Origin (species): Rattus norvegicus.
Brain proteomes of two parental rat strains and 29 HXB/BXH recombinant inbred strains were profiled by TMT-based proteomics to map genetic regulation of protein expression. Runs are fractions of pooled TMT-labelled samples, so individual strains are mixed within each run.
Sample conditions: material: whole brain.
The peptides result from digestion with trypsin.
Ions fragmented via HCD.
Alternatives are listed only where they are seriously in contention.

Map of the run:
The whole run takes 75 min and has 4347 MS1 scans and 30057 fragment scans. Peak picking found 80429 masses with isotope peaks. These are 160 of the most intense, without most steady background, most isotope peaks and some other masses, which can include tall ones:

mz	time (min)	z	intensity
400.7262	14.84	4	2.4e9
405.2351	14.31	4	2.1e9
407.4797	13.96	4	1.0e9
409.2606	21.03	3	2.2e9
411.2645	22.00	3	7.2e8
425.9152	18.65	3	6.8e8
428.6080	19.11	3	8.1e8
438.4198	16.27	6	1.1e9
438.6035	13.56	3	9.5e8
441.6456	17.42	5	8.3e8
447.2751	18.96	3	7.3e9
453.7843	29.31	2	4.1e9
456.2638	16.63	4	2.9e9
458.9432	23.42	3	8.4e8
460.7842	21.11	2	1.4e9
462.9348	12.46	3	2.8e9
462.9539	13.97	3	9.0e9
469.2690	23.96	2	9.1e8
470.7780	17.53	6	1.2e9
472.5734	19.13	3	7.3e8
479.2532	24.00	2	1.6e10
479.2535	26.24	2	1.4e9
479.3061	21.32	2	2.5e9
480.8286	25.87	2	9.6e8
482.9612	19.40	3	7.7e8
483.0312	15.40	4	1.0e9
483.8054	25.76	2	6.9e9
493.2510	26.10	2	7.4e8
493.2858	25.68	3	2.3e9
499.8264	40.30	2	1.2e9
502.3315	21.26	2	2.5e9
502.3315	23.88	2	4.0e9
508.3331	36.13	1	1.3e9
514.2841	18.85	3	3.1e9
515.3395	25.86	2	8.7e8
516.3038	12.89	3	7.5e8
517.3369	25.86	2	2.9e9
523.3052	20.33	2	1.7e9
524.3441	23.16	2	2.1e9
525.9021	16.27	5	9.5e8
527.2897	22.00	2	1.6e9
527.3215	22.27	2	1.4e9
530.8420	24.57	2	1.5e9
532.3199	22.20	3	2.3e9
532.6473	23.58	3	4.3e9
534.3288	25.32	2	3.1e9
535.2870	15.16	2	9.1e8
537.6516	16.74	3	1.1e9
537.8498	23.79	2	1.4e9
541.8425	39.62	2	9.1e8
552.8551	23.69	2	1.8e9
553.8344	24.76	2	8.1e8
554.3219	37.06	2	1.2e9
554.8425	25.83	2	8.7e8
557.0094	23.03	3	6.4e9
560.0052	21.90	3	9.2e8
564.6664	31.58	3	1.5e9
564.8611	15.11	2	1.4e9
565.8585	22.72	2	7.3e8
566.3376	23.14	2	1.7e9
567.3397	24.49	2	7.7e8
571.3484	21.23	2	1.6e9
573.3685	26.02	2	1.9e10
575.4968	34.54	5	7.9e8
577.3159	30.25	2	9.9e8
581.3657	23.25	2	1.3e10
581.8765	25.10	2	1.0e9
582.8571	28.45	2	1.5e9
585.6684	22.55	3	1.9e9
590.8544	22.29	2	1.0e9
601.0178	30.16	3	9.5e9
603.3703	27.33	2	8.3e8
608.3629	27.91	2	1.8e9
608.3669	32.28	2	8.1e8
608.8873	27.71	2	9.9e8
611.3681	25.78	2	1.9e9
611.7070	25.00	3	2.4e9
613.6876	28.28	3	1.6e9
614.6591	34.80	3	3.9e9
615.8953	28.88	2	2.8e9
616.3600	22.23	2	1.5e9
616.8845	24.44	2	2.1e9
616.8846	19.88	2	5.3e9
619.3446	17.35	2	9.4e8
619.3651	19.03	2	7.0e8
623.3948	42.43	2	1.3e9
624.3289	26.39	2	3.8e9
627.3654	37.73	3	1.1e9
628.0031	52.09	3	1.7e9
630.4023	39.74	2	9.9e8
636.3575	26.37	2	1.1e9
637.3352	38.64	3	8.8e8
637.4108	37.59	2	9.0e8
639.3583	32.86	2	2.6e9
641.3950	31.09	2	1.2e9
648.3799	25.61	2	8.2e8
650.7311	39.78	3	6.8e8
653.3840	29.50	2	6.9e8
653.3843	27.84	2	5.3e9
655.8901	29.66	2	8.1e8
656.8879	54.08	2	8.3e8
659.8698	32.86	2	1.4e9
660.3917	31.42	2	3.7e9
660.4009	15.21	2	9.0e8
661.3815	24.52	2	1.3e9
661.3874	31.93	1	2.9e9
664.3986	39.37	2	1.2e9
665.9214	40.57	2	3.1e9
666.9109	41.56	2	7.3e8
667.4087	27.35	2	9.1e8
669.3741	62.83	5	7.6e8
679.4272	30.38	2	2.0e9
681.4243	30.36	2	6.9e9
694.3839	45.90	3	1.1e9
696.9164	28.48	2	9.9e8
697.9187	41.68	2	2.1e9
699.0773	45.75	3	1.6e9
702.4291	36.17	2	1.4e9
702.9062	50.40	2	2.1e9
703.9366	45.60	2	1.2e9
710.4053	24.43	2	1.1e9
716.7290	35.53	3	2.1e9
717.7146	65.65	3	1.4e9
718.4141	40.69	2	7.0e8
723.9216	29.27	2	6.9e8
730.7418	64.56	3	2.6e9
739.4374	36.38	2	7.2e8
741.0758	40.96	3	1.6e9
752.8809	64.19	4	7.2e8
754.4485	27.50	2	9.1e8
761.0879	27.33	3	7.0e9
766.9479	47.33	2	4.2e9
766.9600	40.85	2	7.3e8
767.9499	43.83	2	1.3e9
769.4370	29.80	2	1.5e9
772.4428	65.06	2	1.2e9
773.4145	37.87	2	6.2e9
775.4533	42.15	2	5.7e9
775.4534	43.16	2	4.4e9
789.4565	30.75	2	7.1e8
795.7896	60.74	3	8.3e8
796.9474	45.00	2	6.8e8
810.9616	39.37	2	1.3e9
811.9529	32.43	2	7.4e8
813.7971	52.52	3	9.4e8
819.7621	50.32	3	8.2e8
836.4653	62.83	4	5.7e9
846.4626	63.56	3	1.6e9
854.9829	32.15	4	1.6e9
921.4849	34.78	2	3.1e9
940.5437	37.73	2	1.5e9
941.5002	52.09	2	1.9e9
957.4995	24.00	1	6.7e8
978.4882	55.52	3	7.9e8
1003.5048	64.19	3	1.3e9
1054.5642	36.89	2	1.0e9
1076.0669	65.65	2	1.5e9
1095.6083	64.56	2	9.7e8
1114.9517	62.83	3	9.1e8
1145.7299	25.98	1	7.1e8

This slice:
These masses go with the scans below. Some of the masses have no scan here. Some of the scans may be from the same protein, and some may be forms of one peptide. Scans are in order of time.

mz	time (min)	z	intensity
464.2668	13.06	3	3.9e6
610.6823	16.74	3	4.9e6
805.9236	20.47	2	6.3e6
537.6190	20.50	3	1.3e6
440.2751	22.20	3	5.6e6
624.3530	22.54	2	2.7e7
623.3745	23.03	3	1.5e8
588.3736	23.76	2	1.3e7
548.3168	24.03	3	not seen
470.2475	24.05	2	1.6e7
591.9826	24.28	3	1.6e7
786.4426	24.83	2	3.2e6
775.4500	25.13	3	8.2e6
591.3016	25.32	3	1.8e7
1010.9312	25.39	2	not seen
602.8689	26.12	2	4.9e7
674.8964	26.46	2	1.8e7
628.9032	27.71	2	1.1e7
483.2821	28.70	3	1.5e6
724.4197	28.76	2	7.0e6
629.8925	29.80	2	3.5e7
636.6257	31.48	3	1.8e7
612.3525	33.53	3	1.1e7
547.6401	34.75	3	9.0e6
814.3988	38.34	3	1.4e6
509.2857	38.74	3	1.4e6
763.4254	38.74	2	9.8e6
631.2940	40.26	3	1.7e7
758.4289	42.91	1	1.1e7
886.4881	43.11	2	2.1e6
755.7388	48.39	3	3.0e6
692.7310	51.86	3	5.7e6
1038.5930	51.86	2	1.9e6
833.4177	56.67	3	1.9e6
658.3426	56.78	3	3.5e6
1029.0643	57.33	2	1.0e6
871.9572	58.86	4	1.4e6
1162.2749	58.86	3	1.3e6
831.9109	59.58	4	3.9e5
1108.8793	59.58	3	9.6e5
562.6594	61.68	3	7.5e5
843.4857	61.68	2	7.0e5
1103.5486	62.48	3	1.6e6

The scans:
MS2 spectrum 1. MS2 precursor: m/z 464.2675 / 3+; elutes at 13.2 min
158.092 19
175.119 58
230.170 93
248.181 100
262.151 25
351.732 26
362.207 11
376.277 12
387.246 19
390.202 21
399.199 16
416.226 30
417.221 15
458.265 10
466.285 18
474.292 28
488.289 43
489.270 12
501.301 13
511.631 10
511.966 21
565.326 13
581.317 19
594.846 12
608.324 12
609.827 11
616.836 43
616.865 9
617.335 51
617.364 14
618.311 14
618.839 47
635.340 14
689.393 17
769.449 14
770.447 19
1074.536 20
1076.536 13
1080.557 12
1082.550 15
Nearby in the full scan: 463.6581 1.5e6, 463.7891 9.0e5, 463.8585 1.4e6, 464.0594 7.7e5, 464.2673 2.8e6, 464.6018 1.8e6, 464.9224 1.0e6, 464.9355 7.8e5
Ranking:
1. (tmt)-C(cam)VEK(tmt)PGSR, 0.99
Fragment matches: y1-17 (158.092); y1 (175.119); cleaved tag (230.170); y2 (262.151); a1 (362.207); y5(2+) (387.246); b1 (390.202); y4-17 (399.199); y4 (416.226); parent-18(3+) (458.265); b4(2+) (488.289); b2 (489.270); y7(2+) (501.301); b6(2+) (565.326); b3 (618.311)

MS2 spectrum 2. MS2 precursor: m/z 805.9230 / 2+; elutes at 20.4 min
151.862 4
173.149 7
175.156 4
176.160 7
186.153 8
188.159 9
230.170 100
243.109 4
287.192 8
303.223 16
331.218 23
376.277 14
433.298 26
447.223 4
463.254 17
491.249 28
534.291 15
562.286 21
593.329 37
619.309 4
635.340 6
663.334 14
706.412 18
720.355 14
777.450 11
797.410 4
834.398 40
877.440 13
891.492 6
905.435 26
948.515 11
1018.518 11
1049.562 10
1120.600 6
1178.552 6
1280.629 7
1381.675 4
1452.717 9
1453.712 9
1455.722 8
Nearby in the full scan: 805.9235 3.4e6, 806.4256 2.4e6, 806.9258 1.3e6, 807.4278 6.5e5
Ranking:
1. (tmt)-TC(cam)ATGNALC(cam)GK(tmt), 0.99
Fragment matches: cleaved tag (230.170); int. GNA (243.109); a1 (303.223); b1 (331.218); y1 (376.277); y2 (433.298); a2 (463.254); b2 (491.249); a3 (534.291); b3 (562.286); y3 (593.329); a4 (635.340); b4 (663.334); y4 (706.412); b5 (720.355); y5 (777.450); parent-17(2+) (797.410); b6 (834.398); a7 (877.440); y6 (891.492); b7 (905.435); y7 (948.515); b8 (1018.518); y8 (1049.562); y9 (1120.600); b9 (1178.552); y10 (1280.629)

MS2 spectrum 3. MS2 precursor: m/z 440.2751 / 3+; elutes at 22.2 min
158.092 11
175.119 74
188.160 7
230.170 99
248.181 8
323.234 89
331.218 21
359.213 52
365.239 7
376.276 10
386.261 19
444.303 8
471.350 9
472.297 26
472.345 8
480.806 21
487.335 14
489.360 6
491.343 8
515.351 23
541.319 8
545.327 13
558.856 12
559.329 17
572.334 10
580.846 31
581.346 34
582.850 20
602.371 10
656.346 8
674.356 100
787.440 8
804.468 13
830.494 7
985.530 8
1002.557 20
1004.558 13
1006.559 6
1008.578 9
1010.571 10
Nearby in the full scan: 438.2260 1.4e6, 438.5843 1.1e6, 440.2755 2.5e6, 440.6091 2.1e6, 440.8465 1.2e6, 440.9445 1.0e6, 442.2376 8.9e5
Ranking:
1. (tmt)-ELSDLK(tmt)R, 0.60
2. (tmt)-EISDIK(tmt)R, 0.40
Fragment matches for the first candidate: y1-17 (158.092); y1 (175.119); cleaved tag (230.170); y3(2+) (323.234); a1 (331.218); b1 (359.213); a2 (444.303); int. LK(tmt) (471.350); b2 (472.297); y6(2+) (480.806); y2-17 (515.351); b3-18 (541.319); b3 (559.329); b4-18 (656.346); b4 (674.356); b5 (787.440); y5-17 (830.494)

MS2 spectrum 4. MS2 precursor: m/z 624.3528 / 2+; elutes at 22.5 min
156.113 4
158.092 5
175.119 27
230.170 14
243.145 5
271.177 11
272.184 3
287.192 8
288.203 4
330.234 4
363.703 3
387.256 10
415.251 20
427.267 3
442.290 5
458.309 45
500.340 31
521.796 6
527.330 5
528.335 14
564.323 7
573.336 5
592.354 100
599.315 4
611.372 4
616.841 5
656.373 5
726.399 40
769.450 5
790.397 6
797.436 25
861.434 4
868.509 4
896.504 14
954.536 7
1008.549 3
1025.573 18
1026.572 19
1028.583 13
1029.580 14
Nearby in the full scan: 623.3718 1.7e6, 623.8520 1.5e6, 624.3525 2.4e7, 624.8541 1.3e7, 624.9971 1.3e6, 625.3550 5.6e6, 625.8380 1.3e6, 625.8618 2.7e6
Ranking:
1. (tmt)-GQIM(ox)DAVIR, 0.99
Fragment matches: y1-17 (158.092); y1 (175.119); cleaved tag (230.170); y2-17 (271.177); b1 (287.192); y2 (288.203); a2 (387.256); b2 (415.251); y4 (458.309); a3 (500.340); b3 (528.335); y5 (573.336); parent-64(2+) (592.354); b4-64 (611.372); y6-64 (656.373); b5-64 (726.399); b5 (790.397); b6-64 (797.436); b6 (861.434); b7-64 (896.504)

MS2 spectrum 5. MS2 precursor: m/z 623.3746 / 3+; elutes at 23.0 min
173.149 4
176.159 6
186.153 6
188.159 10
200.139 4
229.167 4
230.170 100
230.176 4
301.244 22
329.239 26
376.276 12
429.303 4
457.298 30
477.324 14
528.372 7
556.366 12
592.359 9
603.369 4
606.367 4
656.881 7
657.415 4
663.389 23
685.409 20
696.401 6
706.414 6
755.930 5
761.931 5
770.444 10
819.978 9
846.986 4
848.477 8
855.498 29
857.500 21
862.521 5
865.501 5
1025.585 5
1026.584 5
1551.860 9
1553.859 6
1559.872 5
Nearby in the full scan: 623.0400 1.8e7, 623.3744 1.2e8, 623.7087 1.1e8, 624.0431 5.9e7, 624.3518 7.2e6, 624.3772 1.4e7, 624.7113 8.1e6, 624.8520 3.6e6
Ranking:
1. (tmt)-VQVEYK(tmt)GETK(tmt), 0.99
Fragment matches: cleaved tag (230.170); a1 (301.244); b1 (329.239); y1 (376.276); a2 (429.303); b2 (457.298); y2 (477.324); a3 (528.372); b3 (556.366); y6(2+) (592.359); b6(2+) (603.369); y3 (606.367); y7(2+) (656.881); a4 (657.415); y4 (663.389); b4 (685.409); b8(2+) (696.401); y8(2+) (706.414); y9-17(2+) (761.931); y9(2+) (770.444); b5 (848.477)

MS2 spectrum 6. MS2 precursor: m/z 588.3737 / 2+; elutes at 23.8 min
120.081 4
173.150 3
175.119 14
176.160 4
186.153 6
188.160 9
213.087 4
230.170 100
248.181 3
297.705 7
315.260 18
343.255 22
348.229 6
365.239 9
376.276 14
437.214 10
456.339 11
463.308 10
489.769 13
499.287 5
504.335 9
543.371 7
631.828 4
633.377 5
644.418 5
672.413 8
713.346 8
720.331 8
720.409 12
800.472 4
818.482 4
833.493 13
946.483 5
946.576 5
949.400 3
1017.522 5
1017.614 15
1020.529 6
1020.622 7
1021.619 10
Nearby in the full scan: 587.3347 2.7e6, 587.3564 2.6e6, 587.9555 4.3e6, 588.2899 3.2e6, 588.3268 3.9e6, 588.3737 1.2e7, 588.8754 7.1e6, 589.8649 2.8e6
Ranking: unassigned

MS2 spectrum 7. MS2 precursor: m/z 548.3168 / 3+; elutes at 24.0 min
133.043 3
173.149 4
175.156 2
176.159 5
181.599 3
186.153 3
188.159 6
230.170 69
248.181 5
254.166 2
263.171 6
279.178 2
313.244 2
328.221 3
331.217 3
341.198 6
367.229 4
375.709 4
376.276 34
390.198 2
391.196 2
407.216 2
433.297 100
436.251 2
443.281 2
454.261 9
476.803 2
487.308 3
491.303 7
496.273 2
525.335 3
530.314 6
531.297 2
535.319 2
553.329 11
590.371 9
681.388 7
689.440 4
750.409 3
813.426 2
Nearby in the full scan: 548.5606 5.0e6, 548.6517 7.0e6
Ranking:
1. (tmt)-HSVQC(cam)LVVDK(tmt), 0.99
Fragment matches: imm. C(cam) (133.043); cleaved tag (230.170); b4(2+) (341.198); b1 (367.229); y1 (376.276); b2-18 (436.251); b2 (454.261); y2 (491.303); a3 (525.335); b3-18 (535.319); b3 (553.329); y3 (590.371); b4 (681.388); y4 (689.440)

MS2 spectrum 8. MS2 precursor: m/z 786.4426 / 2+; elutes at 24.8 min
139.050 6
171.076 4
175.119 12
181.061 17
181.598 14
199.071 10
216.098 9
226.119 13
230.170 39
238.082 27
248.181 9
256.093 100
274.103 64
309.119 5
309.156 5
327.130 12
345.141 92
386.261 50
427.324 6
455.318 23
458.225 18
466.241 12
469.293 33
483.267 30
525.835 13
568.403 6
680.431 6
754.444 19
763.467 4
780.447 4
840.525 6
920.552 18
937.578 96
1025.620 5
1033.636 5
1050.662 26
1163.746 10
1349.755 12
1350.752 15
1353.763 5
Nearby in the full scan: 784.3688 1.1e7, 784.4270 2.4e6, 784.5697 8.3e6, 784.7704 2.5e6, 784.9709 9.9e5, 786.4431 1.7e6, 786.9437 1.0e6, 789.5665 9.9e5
Ranking:
1. (ac)-SSGALLPK(tmt)PQM(ox)R, 0.90
Fragment matches: y1 (175.119); b2-18 (199.071); int. SGA (216.098); cleaved tag (230.170); b3-18 (256.093); b3 (274.103); b4-18 (327.130); b4 (345.141); b5 (458.225); y4-64 (483.267); int. LPK(tmt) (568.403); int. PK(tmt)PQ (680.431); parent-64(2+) (754.444); y5-64 (840.525); y6-64 (937.578); b8 (1025.620); y7-64 (1050.662); y8-64 (1163.746)

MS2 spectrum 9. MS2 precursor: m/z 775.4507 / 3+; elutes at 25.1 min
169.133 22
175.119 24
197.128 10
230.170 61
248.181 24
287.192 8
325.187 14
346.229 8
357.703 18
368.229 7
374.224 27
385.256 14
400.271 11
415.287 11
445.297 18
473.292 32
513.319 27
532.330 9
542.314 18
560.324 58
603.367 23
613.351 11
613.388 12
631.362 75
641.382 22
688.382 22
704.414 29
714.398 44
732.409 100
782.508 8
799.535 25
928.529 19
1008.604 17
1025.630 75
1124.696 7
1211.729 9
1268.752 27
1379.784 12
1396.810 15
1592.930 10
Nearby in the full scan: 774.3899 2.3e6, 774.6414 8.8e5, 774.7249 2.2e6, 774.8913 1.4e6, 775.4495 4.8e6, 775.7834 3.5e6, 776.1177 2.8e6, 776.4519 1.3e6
Ranking:
1. (tmt)-GSVSATPVQGSVPEGK(tmt)PIR, 0.99
Fragment matches: int. PV-28 (169.133); y1 (175.119); int. PV (197.128); cleaved tag (230.170); b1 (287.192); int. PVQ (325.187); a2 (346.229); y3-17 (368.229); b2 (374.224); y3 (385.256); y5(2+) (400.271); int. GK(tmt) (415.287); a3 (445.297); b3 (473.292); y7(2+) (513.319); a4 (532.330); b4-18 (542.314); b4 (560.324); a5 (603.367); b5-18 (613.351); b5 (631.362); int. PEGK(tmt) (641.382); a6 (704.414); b6-18 (714.398); b6 (732.409); y5-17 (782.508); y5 (799.535); b8 (928.529); y7-17 (1008.604); y7 (1025.630); y8 (1124.696); y9 (1211.729); y10 (1268.752); y11-17 (1379.784); y11 (1396.810); y13 (1592.930)

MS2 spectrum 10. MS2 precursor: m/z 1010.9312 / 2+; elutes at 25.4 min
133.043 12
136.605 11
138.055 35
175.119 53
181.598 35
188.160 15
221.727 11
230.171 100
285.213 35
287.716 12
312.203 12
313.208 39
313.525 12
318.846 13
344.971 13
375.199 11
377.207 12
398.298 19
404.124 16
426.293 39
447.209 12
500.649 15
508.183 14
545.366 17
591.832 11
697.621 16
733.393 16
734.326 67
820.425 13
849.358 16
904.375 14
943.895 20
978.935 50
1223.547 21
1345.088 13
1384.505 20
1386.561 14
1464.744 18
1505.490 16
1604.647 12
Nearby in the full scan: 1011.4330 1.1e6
Ranking:
1. (tmt)-M(ox)LFC(cam)SC(cam)QDQAC(cam)AER, 0.90
Fragment matches: imm. C(cam) (133.043); y1 (175.119); cleaved tag (230.171); y3 (375.199); b1 (377.207); b2-64 (426.293); b4-64 (733.393); y6 (734.326); b5-64 (820.425); y7 (849.358); parent-64(2+) (978.935); b8-64 (1223.547); y11 (1384.505)

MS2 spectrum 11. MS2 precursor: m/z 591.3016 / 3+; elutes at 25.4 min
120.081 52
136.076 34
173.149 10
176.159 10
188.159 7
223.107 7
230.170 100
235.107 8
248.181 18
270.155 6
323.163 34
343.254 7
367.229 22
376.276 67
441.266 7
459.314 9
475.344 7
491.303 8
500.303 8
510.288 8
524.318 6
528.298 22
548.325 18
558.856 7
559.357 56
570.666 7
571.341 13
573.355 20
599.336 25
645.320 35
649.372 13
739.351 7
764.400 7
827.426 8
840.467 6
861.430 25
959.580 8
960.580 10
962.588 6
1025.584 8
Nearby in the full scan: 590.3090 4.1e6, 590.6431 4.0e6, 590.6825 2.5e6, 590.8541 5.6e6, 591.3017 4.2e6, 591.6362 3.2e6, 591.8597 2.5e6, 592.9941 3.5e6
Ranking:
1. (tmt)-HYDLSYDTGDK(tmt), 0.99
Fragment matches: imm. Y (136.076); cleaved tag (230.170); b3(2+) (323.163); b1 (367.229); y1 (376.276); y2 (491.303); y3 (548.325); b3 (645.320); y4 (649.372); y5 (764.400); b5-18 (827.426)

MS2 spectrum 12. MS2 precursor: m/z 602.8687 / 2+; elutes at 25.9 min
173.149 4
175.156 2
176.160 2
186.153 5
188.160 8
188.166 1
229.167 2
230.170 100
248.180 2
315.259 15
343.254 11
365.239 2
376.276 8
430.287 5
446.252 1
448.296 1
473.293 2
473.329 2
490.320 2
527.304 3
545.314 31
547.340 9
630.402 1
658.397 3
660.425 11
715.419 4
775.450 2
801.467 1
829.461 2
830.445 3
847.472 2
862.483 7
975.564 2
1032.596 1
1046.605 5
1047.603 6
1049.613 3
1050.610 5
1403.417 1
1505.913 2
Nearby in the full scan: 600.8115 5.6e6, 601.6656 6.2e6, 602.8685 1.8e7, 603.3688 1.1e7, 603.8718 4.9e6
Ranking:
1. (tmt)-ISDLGNK(tmt), 0.90
2. (tmt)-LSDIGNK(tmt), 0.05
Fragment matches for the first candidate: cleaved tag (230.170); a1 (315.259); b1 (343.254); y1 (376.276); b2 (430.287); y2-17 (473.293); y2 (490.320); b3-18 (527.304); b3 (545.314); y3 (547.340); a4 (630.402); b4 (658.397); y4 (660.425); b5 (715.419); y5 (775.450); a6 (801.467); b6 (829.461); y6 (862.483)

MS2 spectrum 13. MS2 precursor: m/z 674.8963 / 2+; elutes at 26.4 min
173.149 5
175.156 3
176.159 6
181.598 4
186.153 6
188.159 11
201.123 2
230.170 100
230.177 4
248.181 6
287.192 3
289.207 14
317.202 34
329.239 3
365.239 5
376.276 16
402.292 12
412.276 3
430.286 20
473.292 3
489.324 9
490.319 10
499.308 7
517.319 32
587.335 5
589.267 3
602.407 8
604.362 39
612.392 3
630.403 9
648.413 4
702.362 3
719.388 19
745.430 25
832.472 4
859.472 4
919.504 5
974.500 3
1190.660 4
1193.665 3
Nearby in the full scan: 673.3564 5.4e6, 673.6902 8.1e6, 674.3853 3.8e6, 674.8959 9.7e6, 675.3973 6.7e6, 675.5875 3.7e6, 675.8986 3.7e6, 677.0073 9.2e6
Ranking: unassigned

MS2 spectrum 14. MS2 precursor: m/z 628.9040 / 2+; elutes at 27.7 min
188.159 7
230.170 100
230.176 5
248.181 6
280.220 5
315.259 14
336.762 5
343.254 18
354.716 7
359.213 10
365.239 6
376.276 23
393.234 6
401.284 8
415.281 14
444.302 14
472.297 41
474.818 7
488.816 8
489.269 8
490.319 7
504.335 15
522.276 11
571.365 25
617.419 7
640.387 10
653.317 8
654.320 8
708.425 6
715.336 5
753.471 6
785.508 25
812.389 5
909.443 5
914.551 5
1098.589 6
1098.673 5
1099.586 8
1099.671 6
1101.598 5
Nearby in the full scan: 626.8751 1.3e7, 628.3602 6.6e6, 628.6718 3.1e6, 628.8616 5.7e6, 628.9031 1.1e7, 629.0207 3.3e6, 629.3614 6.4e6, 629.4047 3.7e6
Ranking:
1. (tmt)-LEPAIQK(tmt), 0.98
Fragment matches: cleaved tag (230.170); a1 (315.259); b1 (343.254); y1 (376.276); a2 (444.302); b2 (472.297); y2 (504.335); y3 (617.419); b4 (640.387); b5 (753.471); y5 (785.508); y6 (914.551)

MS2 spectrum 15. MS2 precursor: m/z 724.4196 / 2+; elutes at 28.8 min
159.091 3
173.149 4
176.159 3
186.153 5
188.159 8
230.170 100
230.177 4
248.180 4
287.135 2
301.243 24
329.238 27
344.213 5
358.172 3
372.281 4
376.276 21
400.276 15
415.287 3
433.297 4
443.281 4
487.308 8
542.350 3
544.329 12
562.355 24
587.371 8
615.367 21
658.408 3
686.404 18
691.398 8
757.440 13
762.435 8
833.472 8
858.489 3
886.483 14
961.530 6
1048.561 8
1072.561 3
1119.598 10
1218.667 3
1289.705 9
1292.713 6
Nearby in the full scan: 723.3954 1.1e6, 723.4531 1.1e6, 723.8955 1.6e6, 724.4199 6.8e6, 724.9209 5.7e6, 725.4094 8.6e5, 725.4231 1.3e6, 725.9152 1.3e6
Ranking:
1. (tmt)-VASGAAAEWK(tmt), 0.99
Fragment matches: imm. W (159.091); cleaved tag (230.170); int. ASGA (287.135); a1 (301.243); b1 (329.238); a2 (372.281); y1 (376.276); b2 (400.276); b3 (487.308); b4 (544.329); y2 (562.355); a5 (587.371); b5 (615.367); a6 (658.408); b6 (686.404); y3 (691.398); b7 (757.440); y4 (762.435); y5 (833.472); a8 (858.489); b8 (886.483); y7 (961.530); y8 (1048.561); b9 (1072.561); y9 (1119.598)

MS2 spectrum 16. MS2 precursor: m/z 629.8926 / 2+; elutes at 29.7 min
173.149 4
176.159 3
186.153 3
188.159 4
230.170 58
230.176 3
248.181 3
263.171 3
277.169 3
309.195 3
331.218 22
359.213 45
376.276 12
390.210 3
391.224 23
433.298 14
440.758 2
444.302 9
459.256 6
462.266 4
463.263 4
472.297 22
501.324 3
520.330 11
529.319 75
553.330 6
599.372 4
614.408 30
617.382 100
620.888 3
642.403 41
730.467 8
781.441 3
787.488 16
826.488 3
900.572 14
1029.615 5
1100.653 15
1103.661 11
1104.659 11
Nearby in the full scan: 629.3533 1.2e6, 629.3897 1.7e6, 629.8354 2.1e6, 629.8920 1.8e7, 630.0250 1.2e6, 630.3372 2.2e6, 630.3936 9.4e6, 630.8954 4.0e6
Ranking:
1. (tmt)-ELGLPSGK(tmt), 0.99
Fragment matches: cleaved tag (230.170); y4(2+) (309.195); a1 (331.218); b1 (359.213); y1 (376.276); y2 (433.298); a2 (444.302); b2 (472.297); a3 (501.324); y3 (520.330); b3 (529.319); y4-18 (599.372); a4 (614.408); y4 (617.382); parent-18(2+) (620.888); b4 (642.403); y5 (730.467); y6 (787.488); b6 (826.488); y7 (900.572)

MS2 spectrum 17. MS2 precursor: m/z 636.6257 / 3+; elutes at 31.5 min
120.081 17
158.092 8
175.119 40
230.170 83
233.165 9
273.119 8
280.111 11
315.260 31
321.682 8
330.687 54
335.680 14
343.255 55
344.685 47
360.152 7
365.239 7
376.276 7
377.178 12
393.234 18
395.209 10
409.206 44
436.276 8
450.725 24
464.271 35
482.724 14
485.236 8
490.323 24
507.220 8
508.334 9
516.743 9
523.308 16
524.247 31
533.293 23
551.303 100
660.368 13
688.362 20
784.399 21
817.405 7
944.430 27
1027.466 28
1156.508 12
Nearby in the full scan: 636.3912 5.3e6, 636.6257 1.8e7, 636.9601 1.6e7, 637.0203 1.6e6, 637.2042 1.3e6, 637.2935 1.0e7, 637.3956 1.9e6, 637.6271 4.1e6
Ranking:
1. (tmt)-YASHEM(ox)C(cam)FLFSDR, 0.99
Fragment matches: imm. F (120.081); y1-17 (158.092); y1 (175.119); cleaved tag (230.170); y2-17 (273.119); b4-18(2+) (335.680); b4(2+) (344.685); y3-17 (360.152); a1 (365.239); y3 (377.178); b1 (393.234); b5(2+) (409.206); a2 (436.276); b2 (464.271); b6(2+) (482.724); y4-17 (507.220); a3 (523.308); y4 (524.247); b3-18 (533.293); b3 (551.303); a4 (660.368); b4 (688.362); y6 (784.399); b5 (817.405); y7 (944.430); y8-64 (1027.466); y9-64 (1156.508)

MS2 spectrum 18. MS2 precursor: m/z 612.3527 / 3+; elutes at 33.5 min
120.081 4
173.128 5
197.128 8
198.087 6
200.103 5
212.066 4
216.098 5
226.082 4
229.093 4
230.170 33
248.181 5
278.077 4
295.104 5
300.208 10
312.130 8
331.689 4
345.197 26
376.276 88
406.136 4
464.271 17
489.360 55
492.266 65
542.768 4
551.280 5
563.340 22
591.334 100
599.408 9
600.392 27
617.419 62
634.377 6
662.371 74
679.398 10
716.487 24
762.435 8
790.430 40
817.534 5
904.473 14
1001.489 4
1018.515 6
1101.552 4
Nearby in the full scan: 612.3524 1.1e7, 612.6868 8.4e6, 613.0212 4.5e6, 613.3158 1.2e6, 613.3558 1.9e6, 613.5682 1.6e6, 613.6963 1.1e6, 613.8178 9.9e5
Ranking:
1. (tmt)-DFVAQNNTVQIK(tmt), 0.99
Fragment matches: imm. F (120.081); int. NT-18 (198.087); int. AQ (200.103); int. NT (216.098); int. NN (229.093); cleaved tag (230.170); b1 (345.197); y1 (376.276); a2 (464.271); y2 (489.360); b2 (492.266); a3 (563.340); b3 (591.334); y3-18 (599.408); y3-17 (600.392); y3 (617.419); a4 (634.377); b4 (662.371); y4 (716.487); a5 (762.435); b5 (790.430); y5 (817.534); b6 (904.473); b7-17 (1001.489); b7 (1018.515); b8-18 (1101.552)

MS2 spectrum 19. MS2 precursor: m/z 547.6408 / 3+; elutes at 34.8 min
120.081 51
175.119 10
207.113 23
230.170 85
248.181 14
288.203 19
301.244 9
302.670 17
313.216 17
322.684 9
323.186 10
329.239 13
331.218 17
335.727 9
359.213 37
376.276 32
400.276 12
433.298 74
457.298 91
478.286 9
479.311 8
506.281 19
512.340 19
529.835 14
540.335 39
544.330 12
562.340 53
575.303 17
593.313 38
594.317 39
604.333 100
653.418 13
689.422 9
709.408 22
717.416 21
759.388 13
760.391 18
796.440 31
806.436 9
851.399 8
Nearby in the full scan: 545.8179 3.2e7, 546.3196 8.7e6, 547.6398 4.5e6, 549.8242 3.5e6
Ranking:
1. (tmt)-VAGM(ox)LQSFEGK(tmt), 0.99
Fragment matches: imm. F (120.081); cleaved tag (230.170); a1 (301.244); b1 (329.239); y1 (376.276); b2 (400.276); y2 (433.298); b3 (457.298); b4-64 (540.335); y3-18 (544.330); y3 (562.340); b4 (604.333); b5-64 (653.418); a5 (689.422); y4 (709.408); b5 (717.416); y5 (796.440)

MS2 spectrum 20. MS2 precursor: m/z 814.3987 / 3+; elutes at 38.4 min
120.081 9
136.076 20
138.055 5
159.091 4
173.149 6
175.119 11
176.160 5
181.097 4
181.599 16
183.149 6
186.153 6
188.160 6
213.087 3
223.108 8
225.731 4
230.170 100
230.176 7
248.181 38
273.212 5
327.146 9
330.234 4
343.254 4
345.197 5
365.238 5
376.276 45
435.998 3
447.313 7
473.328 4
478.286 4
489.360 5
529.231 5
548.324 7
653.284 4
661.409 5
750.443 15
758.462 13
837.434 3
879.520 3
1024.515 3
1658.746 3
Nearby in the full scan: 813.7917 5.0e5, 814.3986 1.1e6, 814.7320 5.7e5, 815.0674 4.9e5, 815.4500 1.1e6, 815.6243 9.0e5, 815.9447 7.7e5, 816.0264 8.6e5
Ranking:
1. (tmt)-M(ox)M(ox)EYGTTMVSYQPLGDK(tmt), 0.85
Fragment matches: imm. Y (136.076); cleaved tag (230.170); y1 (376.276); y3 (548.324); b3 (653.284); y4 (661.409); y5 (758.462)

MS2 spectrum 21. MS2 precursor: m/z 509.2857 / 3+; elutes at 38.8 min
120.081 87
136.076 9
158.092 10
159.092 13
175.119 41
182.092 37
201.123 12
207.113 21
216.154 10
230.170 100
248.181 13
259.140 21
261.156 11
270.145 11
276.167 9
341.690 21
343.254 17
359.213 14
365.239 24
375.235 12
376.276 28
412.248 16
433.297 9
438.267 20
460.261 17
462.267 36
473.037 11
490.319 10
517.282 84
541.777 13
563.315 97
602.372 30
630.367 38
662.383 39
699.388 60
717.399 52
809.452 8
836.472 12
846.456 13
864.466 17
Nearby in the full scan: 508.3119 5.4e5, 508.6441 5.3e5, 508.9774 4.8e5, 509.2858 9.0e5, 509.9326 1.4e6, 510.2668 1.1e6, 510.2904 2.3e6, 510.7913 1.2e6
Ranking:
1. (tmt)-ETGISFVTSVTR, 0.99
Fragment matches: imm. F (120.081); y1-17 (158.092); y1 (175.119); int. IS (201.123); cleaved tag (230.170); y2-17 (259.140); y2 (276.167); b1 (359.213); y3 (375.235); b2 (460.261); y4 (462.267); b3 (517.282); y5 (563.315); a4 (602.372); b4 (630.367); y6 (662.383); b5-18 (699.388); b5 (717.399); y7 (809.452); a6 (836.472); b6-18 (846.456); b6 (864.466)

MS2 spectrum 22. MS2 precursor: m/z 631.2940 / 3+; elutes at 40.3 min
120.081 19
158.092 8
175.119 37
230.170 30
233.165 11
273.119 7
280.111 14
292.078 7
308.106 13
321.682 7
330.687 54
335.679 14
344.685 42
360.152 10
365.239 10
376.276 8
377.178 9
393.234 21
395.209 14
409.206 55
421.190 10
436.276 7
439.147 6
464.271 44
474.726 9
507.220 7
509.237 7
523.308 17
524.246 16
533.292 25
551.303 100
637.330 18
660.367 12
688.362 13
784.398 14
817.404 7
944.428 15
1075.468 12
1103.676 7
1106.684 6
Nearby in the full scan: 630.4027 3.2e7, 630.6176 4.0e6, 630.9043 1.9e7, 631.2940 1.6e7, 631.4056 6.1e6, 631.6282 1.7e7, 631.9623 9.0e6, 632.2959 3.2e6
Relative to scan 17, this peptide measures about 16.00 Da lighter. Recurring here: that scan's b4(2+), b5, b5(2+), y1, y3, y4, y6 and y7. Shifted by that mass, divided by the ion's charge: that scan's b6(2+) to 474.726.
Ranking:
1. (tmt)-YASHEMC(cam)FLFSDR, 0.99
Fragment matches: imm. F (120.081); y1-17 (158.092); y1 (175.119); cleaved tag (230.170); y2-17 (273.119); int. C(cam)F-28 (280.111); int. MC(cam) (292.078); int. C(cam)F (308.106); b4-18(2+) (335.679); b4(2+) (344.685); y3-17 (360.152); a1 (365.239); y3 (377.178); b1 (393.234); b5(2+) (409.206); int. C(cam)FL (421.190); a2 (436.276); int. MC(cam)F (439.147); b2 (464.271); b6(2+) (474.726); y4-17 (507.220); a3 (523.308); y4 (524.246); b3-18 (533.292); b3 (551.303); y5 (637.330); a4 (660.367); b4 (688.362); y6 (784.398); b5 (817.404); y7 (944.428); y8 (1075.468)

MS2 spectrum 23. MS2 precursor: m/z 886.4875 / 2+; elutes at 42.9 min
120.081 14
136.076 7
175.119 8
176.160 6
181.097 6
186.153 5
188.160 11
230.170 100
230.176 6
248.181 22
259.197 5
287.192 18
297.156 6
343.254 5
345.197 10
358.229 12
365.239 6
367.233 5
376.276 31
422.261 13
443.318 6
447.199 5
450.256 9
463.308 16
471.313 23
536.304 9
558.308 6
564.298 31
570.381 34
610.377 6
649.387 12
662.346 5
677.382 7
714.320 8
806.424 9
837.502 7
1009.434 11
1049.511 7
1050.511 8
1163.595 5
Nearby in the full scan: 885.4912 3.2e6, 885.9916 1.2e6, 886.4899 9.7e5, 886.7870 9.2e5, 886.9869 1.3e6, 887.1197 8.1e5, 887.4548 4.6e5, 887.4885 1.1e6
Ranking:
1. (tmt)-GYNIEEGGLFSK(tmt), 0.99
Fragment matches: imm. F (120.081); imm. Y (136.076); cleaved tag (230.170); a1 (259.197); b1 (287.192); y1 (376.276); a2 (422.261); b2 (450.256); y2 (463.308); a3 (536.304); b3 (564.298); y3 (610.377); a4 (649.387); b4 (677.382); b5 (806.424); y6 (837.502); b8 (1049.511); b8 M+1 (1050.511)

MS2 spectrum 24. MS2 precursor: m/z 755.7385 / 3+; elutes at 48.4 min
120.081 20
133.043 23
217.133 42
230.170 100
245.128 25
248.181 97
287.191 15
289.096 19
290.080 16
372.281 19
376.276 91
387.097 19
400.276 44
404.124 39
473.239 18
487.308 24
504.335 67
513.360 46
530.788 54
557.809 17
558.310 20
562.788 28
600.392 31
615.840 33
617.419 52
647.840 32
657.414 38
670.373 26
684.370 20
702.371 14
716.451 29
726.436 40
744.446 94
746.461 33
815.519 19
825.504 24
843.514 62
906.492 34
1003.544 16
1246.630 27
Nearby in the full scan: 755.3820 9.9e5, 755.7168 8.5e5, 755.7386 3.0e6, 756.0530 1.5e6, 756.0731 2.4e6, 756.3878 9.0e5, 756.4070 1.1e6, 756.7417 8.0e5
Ranking:
1. (tmt)-GIISGSVC(cam)QDLC(cam)ELQK(tmt), 0.99
Fragment matches: imm. C(cam) (133.043); cleaved tag (230.170); b1 (287.191); int. C(cam)Q (289.096); int. C(cam)E (290.080); a2 (372.281); y1 (376.276); b2 (400.276); int. C(cam)QD (404.124); y2-17 (487.308); y2 (504.335); b3 (513.360); b4 (600.392); y3 (617.419); b5 (657.414); a6 (716.451); b6-18 (726.436); b6 (744.446); y4 (746.461); a7 (815.519); b7-18 (825.504); b7 (843.514); y5 (906.492); b8 (1003.544); b10 (1246.630)

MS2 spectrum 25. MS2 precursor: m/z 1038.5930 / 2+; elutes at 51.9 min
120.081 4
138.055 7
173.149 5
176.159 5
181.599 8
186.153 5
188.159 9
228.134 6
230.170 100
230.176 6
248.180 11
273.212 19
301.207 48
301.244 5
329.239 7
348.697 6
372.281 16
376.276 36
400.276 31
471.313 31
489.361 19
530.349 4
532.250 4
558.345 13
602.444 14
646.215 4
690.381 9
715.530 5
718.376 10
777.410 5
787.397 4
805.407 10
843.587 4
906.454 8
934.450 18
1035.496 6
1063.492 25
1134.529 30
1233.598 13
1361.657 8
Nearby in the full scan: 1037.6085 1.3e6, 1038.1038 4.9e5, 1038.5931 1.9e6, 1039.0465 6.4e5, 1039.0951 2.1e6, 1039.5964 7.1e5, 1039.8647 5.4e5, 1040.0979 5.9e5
Ranking:
1. (tmt)-AVASC(cam)SEEAVQILLK(tmt), 0.99
Fragment matches: int. VQ (228.134); cleaved tag (230.170); a1 (273.212); b1 (301.207); a2 (372.281); y1 (376.276); b2 (400.276); b3 (471.313); y2 (489.361); a4 (530.349); b4 (558.345); y3 (602.444); a5 (690.381); y4 (715.530); b5 (718.376); a6 (777.410); b6-18 (787.397); b6 (805.407); y5 (843.587); a7 (906.454); b7 (934.450); a8 (1035.496); b8 (1063.492); b9 (1134.529); b10 (1233.598); b11 (1361.657)

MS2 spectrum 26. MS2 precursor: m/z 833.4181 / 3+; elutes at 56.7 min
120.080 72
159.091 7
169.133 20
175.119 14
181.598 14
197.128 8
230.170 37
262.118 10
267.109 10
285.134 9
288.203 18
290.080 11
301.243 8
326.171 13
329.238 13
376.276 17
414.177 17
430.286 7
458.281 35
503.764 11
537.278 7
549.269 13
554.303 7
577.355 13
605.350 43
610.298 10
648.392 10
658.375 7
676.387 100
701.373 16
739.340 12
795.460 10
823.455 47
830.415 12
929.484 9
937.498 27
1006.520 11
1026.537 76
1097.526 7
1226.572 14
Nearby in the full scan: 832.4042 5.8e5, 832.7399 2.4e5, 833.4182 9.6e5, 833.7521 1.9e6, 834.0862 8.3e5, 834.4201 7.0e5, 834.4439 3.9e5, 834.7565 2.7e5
Ranking:
1. (tmt)-VEFAFNC(cam)EFVPVEFHEIR, 0.99
Fragment matches: imm. F (120.080); int. VP-28 (169.133); y1 (175.119); int. VP (197.128); cleaved tag (230.170); int. FN (262.118); int. HE (267.109); int. FH (285.134); y2 (288.203); int. C(cam)E (290.080); a1 (301.243); int. PVE (326.171); b1 (329.238); int. EFH (414.177); a2 (430.286); b2 (458.281); y4-17 (537.278); y4 (554.303); a3 (577.355); b3 (605.350); int. PVEFH (610.298); a4 (648.392); b4-18 (658.375); b4 (676.387); y5 (701.373); int. PVEFHE (739.340); a5 (795.460); b5 (823.455); y6 (830.415); y7 (929.484); b6 (937.498); y8 (1026.537); b7 (1097.526); b8 (1226.572)

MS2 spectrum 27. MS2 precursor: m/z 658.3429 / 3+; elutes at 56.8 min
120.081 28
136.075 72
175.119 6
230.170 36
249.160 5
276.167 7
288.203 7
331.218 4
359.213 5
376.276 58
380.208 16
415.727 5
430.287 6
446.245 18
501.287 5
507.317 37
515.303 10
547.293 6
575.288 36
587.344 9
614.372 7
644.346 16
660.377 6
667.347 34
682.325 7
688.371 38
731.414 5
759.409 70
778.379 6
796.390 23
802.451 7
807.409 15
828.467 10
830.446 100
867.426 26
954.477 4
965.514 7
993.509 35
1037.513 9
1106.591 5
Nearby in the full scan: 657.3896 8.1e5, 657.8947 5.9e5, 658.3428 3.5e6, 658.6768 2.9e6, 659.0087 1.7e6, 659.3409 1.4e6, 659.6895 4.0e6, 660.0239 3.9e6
Ranking:
1. (tmt)-TDEIAAYLAEC(cam)MK(tmt), 0.99
Fragment matches: imm. Y (136.075); cleaved tag (230.170); b1 (331.218); y1 (376.276); b2 (446.245); y2 (507.317); a3 (547.293); b3 (575.288); a4 (660.377); y3 (667.347); b4 (688.371); a5 (731.414); b5 (759.409); y4-18 (778.379); y4 (796.390); a6 (802.451); b6 (830.446); y5 (867.426); a7 (965.514); b7 (993.509); b8 (1106.591)

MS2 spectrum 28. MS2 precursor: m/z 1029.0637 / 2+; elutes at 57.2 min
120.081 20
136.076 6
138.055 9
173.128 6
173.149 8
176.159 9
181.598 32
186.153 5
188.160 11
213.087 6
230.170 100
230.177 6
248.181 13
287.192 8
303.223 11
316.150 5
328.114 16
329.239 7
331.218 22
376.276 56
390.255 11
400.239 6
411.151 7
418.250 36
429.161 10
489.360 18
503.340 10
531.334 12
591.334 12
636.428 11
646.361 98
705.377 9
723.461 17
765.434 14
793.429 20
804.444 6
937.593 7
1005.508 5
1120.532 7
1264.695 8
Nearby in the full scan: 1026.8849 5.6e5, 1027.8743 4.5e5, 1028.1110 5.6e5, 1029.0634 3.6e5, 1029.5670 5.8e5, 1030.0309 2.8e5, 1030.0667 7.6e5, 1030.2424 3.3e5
Ranking:
1. (tmt)-TSIDFPDDTLSFIK(tmt), 0.99
Fragment matches: imm. F (120.081); int. PD (213.087); cleaved tag (230.170); a1 (303.223); int. SID (316.150); int. PDD (328.114); b1 (331.218); y1 (376.276); a2 (390.255); b2-18 (400.239); b2 (418.250); int. PDDT (429.161); y2 (489.360); a3 (503.340); b3 (531.334); y3 (636.428); b4 (646.361); y4 (723.461); a5 (765.434); b5 (793.429); y6 (937.593); b7 (1005.508); b8 (1120.532); y9 (1264.695)

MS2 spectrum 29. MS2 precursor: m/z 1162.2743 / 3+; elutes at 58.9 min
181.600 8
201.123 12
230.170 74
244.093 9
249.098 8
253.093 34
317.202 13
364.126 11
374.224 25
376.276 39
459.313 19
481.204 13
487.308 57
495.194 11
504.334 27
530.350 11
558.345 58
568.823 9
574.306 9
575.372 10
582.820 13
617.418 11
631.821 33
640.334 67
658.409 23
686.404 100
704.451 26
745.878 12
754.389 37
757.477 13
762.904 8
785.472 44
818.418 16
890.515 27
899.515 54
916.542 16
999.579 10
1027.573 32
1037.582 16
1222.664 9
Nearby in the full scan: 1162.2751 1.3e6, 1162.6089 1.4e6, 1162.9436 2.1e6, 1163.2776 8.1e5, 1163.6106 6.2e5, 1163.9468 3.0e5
Ranking:
1. (tmt)-SGLAQVNQHDIDQLQSDAINAFGESLQK(tmt), 0.99
Fragment matches: int. SL (201.123); cleaved tag (230.170); int. DQ (244.093); int. HD (253.093); b1 (317.202); b2 (374.224); y1 (376.276); a3 (459.313); int. HDID (481.204); b3 (487.308); int. NQHD (495.194); y2 (504.334); a4 (530.350); b4 (558.345); b9-17(2+) (574.306); b9(2+) (582.820); y3 (617.418); b10-17(2+) (631.821); b10(2+) (640.334); a5 (658.409); b5 (686.404); y4 (704.451); b12-17(2+) (745.878); b12(2+) (754.389); a6 (757.477); b6 (785.472); b13(2+) (818.418); y6 (890.515); b7 (899.515); a8 (999.579); b8 (1027.573); y7 (1037.582); y9 (1222.664)

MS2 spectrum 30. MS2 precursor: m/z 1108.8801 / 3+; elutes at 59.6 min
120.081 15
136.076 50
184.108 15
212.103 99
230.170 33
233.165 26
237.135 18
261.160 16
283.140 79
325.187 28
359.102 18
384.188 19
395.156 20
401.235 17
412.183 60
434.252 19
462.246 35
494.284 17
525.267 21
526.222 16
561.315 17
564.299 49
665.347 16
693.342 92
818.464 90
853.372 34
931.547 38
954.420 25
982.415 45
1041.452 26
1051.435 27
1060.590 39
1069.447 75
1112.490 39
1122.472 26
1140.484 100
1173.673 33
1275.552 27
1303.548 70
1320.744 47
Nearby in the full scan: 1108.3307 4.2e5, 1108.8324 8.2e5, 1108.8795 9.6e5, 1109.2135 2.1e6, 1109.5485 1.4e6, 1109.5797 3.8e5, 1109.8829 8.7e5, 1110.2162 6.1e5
Ranking:
1. (tmt)-GGGYEC(cam)ESAYPNAELIFLEIPNIHVM(ox)R, 0.90
Fragment matches: imm. F (120.081); imm. Y (136.076); cleaved tag (230.170); int. PNA (283.140); int. IPN (325.187); b3 (401.235); int. PNAE (412.183); int. PNIH (462.246); y4-64 (494.284); int. PNAEL (525.267); int. PNIHV (561.315); b4 (564.299); a5 (665.347); b5 (693.342); y7-64 (818.464); b6 (853.372); y8-64 (931.547); a7 (954.420); b7 (982.415); a8 (1041.452); b8-18 (1051.435); y9-64 (1060.590); b8 (1069.447); a9 (1112.490); b9-18 (1122.472); b9 (1140.484); y10-64 (1173.673); a10 (1275.552); b10 (1303.548); y11-64 (1320.744)

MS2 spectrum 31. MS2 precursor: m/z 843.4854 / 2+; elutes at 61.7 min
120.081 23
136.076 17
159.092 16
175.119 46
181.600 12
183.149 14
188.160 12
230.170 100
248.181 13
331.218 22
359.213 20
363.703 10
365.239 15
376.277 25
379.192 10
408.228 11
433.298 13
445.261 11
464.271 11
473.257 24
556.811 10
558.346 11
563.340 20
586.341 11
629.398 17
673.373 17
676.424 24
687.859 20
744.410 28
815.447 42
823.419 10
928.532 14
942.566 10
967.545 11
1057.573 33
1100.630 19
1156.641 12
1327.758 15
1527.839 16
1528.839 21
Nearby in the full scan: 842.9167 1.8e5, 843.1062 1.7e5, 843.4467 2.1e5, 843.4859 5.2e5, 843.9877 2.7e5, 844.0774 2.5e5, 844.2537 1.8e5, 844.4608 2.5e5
Ranking:
1. (tmt)-ENLSAALEVILER, 0.99
Fragment matches: y1 (175.119); cleaved tag (230.170); a1 (331.218); b1 (359.213); a2 (445.261); b2 (473.257); a3 (558.346); b3 (586.341); y5 (629.398); b4 (673.373); b5 (744.410); b6 (815.447); b7 (928.532); y8 (942.566); b8 (1057.573); y10 (1100.630); b9 (1156.641); y12 (1327.758)

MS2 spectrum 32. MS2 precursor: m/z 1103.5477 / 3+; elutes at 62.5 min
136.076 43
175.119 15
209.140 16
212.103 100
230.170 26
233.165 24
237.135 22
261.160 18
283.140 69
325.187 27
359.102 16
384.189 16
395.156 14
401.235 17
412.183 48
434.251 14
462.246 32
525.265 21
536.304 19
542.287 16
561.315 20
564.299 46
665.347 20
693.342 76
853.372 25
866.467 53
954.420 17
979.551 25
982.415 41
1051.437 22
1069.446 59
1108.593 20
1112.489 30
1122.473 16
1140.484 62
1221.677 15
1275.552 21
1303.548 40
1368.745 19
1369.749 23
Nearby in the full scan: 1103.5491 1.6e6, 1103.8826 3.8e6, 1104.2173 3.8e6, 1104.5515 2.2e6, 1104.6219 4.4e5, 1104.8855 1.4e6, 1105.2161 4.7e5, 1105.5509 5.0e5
Relative to scan 30, this peptide measures about 16.00 Da lighter. Shared peaks include that scan's b3, b4, b5, b6, b7, b8, b9 and b10.
Ranking:
1. (tmt)-GGGYEC(cam)ESAYPNAELIFLEIPNIHVMR, 0.99
Fragment matches: imm. Y (136.076); y1 (175.119); int. HV-28 (209.140); int. PN (212.103); cleaved tag (230.170); int. IF-28 (233.165); int. HV (237.135); int. IF (261.160); int. PNA (283.140); int. IPN (325.187); b3 (401.235); int. PNAE (412.183); int. PNIH (462.246); y4-17 (525.265); a4 (536.304); y4 (542.287); int. PNIHV (561.315); b4 (564.299); a5 (665.347); b5 (693.342); b6 (853.372); y7 (866.467); a7 (954.420); y8 (979.551); b7 (982.415); b8-18 (1051.437); b8 (1069.446); y9 (1108.593); a9 (1112.489); b9-18 (1122.473); b9 (1140.484); y10 (1221.677); a10 (1275.552); b10 (1303.548); y11 (1368.745); y11 M+1 (1369.749)

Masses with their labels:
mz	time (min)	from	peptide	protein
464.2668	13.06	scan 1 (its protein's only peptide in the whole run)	(tmt)-C(cam)VEK(tmt)PGSR	Timm8b (rests on one peptide)
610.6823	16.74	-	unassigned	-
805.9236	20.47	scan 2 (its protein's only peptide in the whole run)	(tmt)-TC(cam)ATGNALC(cam)GK(tmt)	Adam9 (rests on one peptide)
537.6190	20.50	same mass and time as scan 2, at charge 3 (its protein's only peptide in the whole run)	(tmt)-TC(cam)ATGNALC(cam)GK(tmt)	Adam9 (rests on one peptide)
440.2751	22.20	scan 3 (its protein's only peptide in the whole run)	(tmt)-ELSDLK(tmt)R (I or L uncertain)	Fry (rests on one peptide)
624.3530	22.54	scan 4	(tmt)-GQIM(ox)DAVIR	Comt
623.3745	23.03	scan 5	(tmt)-VQVEYK(tmt)GETK(tmt)	Hspa8
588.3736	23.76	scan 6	unassigned	-
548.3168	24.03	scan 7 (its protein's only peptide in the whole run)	(tmt)-HSVQC(cam)LVVDK(tmt)	Chm (rests on one peptide)
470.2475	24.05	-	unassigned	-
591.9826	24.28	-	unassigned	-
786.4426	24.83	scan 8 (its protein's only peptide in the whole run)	(ac)-SSGALLPK(tmt)PQM(ox)R	Cox6c2 (rests on one peptide)
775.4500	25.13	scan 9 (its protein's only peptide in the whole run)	(tmt)-GSVSATPVQGSVPEGK(tmt)PIR	Agfg2 (rests on one peptide)
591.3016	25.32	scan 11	(tmt)-HYDLSYDTGDK(tmt)	Gad2
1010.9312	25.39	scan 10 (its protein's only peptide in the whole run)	(tmt)-M(ox)LFC(cam)SC(cam)QDQAC(cam)AER	Gfra2 (rests on one peptide)
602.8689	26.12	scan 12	(tmt)-ISDLGNK(tmt)	Wdr47
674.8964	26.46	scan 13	unassigned	-
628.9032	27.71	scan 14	(tmt)-LEPAIQK(tmt)	Stx17
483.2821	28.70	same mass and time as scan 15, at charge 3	(tmt)-VASGAAAEWK(tmt)	Ndufs1
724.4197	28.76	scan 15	(tmt)-VASGAAAEWK(tmt)	Ndufs1
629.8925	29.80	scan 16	(tmt)-ELGLPSGK(tmt)	Plcb4
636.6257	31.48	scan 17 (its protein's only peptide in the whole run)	(tmt)-YASHEM(ox)C(cam)FLFSDR	Adsl (rests on one peptide)
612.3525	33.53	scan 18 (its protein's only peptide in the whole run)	(tmt)-DFVAQNNTVQIK(tmt)	Vac14 (rests on one peptide)
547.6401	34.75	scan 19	(tmt)-VAGM(ox)LQSFEGK(tmt)	Ndufs1
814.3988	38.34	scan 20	(tmt)-M(ox)M(ox)EYGTTMVSYQPLGDK(tmt)	Gad2
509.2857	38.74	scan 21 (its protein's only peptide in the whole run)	(tmt)-ETGISFVTSVTR	Dock3 (rests on one peptide)
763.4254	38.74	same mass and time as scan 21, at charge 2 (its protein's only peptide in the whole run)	(tmt)-ETGISFVTSVTR	Dock3 (rests on one peptide)
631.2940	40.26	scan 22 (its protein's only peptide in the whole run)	(tmt)-YASHEMC(cam)FLFSDR	Adsl (rests on one peptide)
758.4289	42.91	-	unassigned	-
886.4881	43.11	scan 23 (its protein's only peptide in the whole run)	(tmt)-GYNIEEGGLFSK(tmt)	Afg1l (rests on one peptide)
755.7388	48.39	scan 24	(tmt)-GIISGSVC(cam)QDLC(cam)ELQK(tmt)	Dipk1b
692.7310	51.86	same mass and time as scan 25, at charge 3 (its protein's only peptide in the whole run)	(tmt)-AVASC(cam)SEEAVQILLK(tmt)	Ankrd28 (rests on one peptide)
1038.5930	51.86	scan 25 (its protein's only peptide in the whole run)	(tmt)-AVASC(cam)SEEAVQILLK(tmt)	Ankrd28 (rests on one peptide)
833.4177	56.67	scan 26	(tmt)-VEFAFNC(cam)EFVPVEFHEIR	Sbf2
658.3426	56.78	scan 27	(tmt)-TDEIAAYLAEC(cam)MK(tmt)	Entpd1
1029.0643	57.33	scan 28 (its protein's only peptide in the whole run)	(tmt)-TSIDFPDDTLSFIK(tmt)	Sema6d (rests on one peptide)
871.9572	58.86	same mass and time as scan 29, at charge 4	(tmt)-SGLAQVNQHDIDQLQSDAINAFGESLQK(tmt)	Nup205
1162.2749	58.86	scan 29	(tmt)-SGLAQVNQHDIDQLQSDAINAFGESLQK(tmt)	Nup205
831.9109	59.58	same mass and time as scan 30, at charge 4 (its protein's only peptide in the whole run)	(tmt)-GGGYEC(cam)ESAYPNAELIFLEIPNIHVM(ox)R	Mtmr1 (rests on one peptide)
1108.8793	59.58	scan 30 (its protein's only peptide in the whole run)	(tmt)-GGGYEC(cam)ESAYPNAELIFLEIPNIHVM(ox)R	Mtmr1 (rests on one peptide)
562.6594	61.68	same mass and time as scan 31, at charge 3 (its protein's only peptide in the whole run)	(tmt)-ENLSAALEVILER	Ctnnal1 (rests on one peptide)
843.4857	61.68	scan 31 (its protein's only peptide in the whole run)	(tmt)-ENLSAALEVILER	Ctnnal1 (rests on one peptide)
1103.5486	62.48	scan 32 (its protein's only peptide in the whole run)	(tmt)-GGGYEC(cam)ESAYPNAELIFLEIPNIHVMR	Mtmr1 (rests on one peptide)

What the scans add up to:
- Scans 11 and 20: 2 peptides of Glutamate decarboxylase 2 (Gad2, Q05683). These scans cover residues 432-442 and 537-553 of its 585 residues.
- Scans 15 and 19: 2 peptides of NADH-ubiquinone oxidoreductase 75 kDa subunit, mitochondrial (Ndufs1, Q66HF1). These scans cover residues 326-336 and 502-511 of its 727 residues.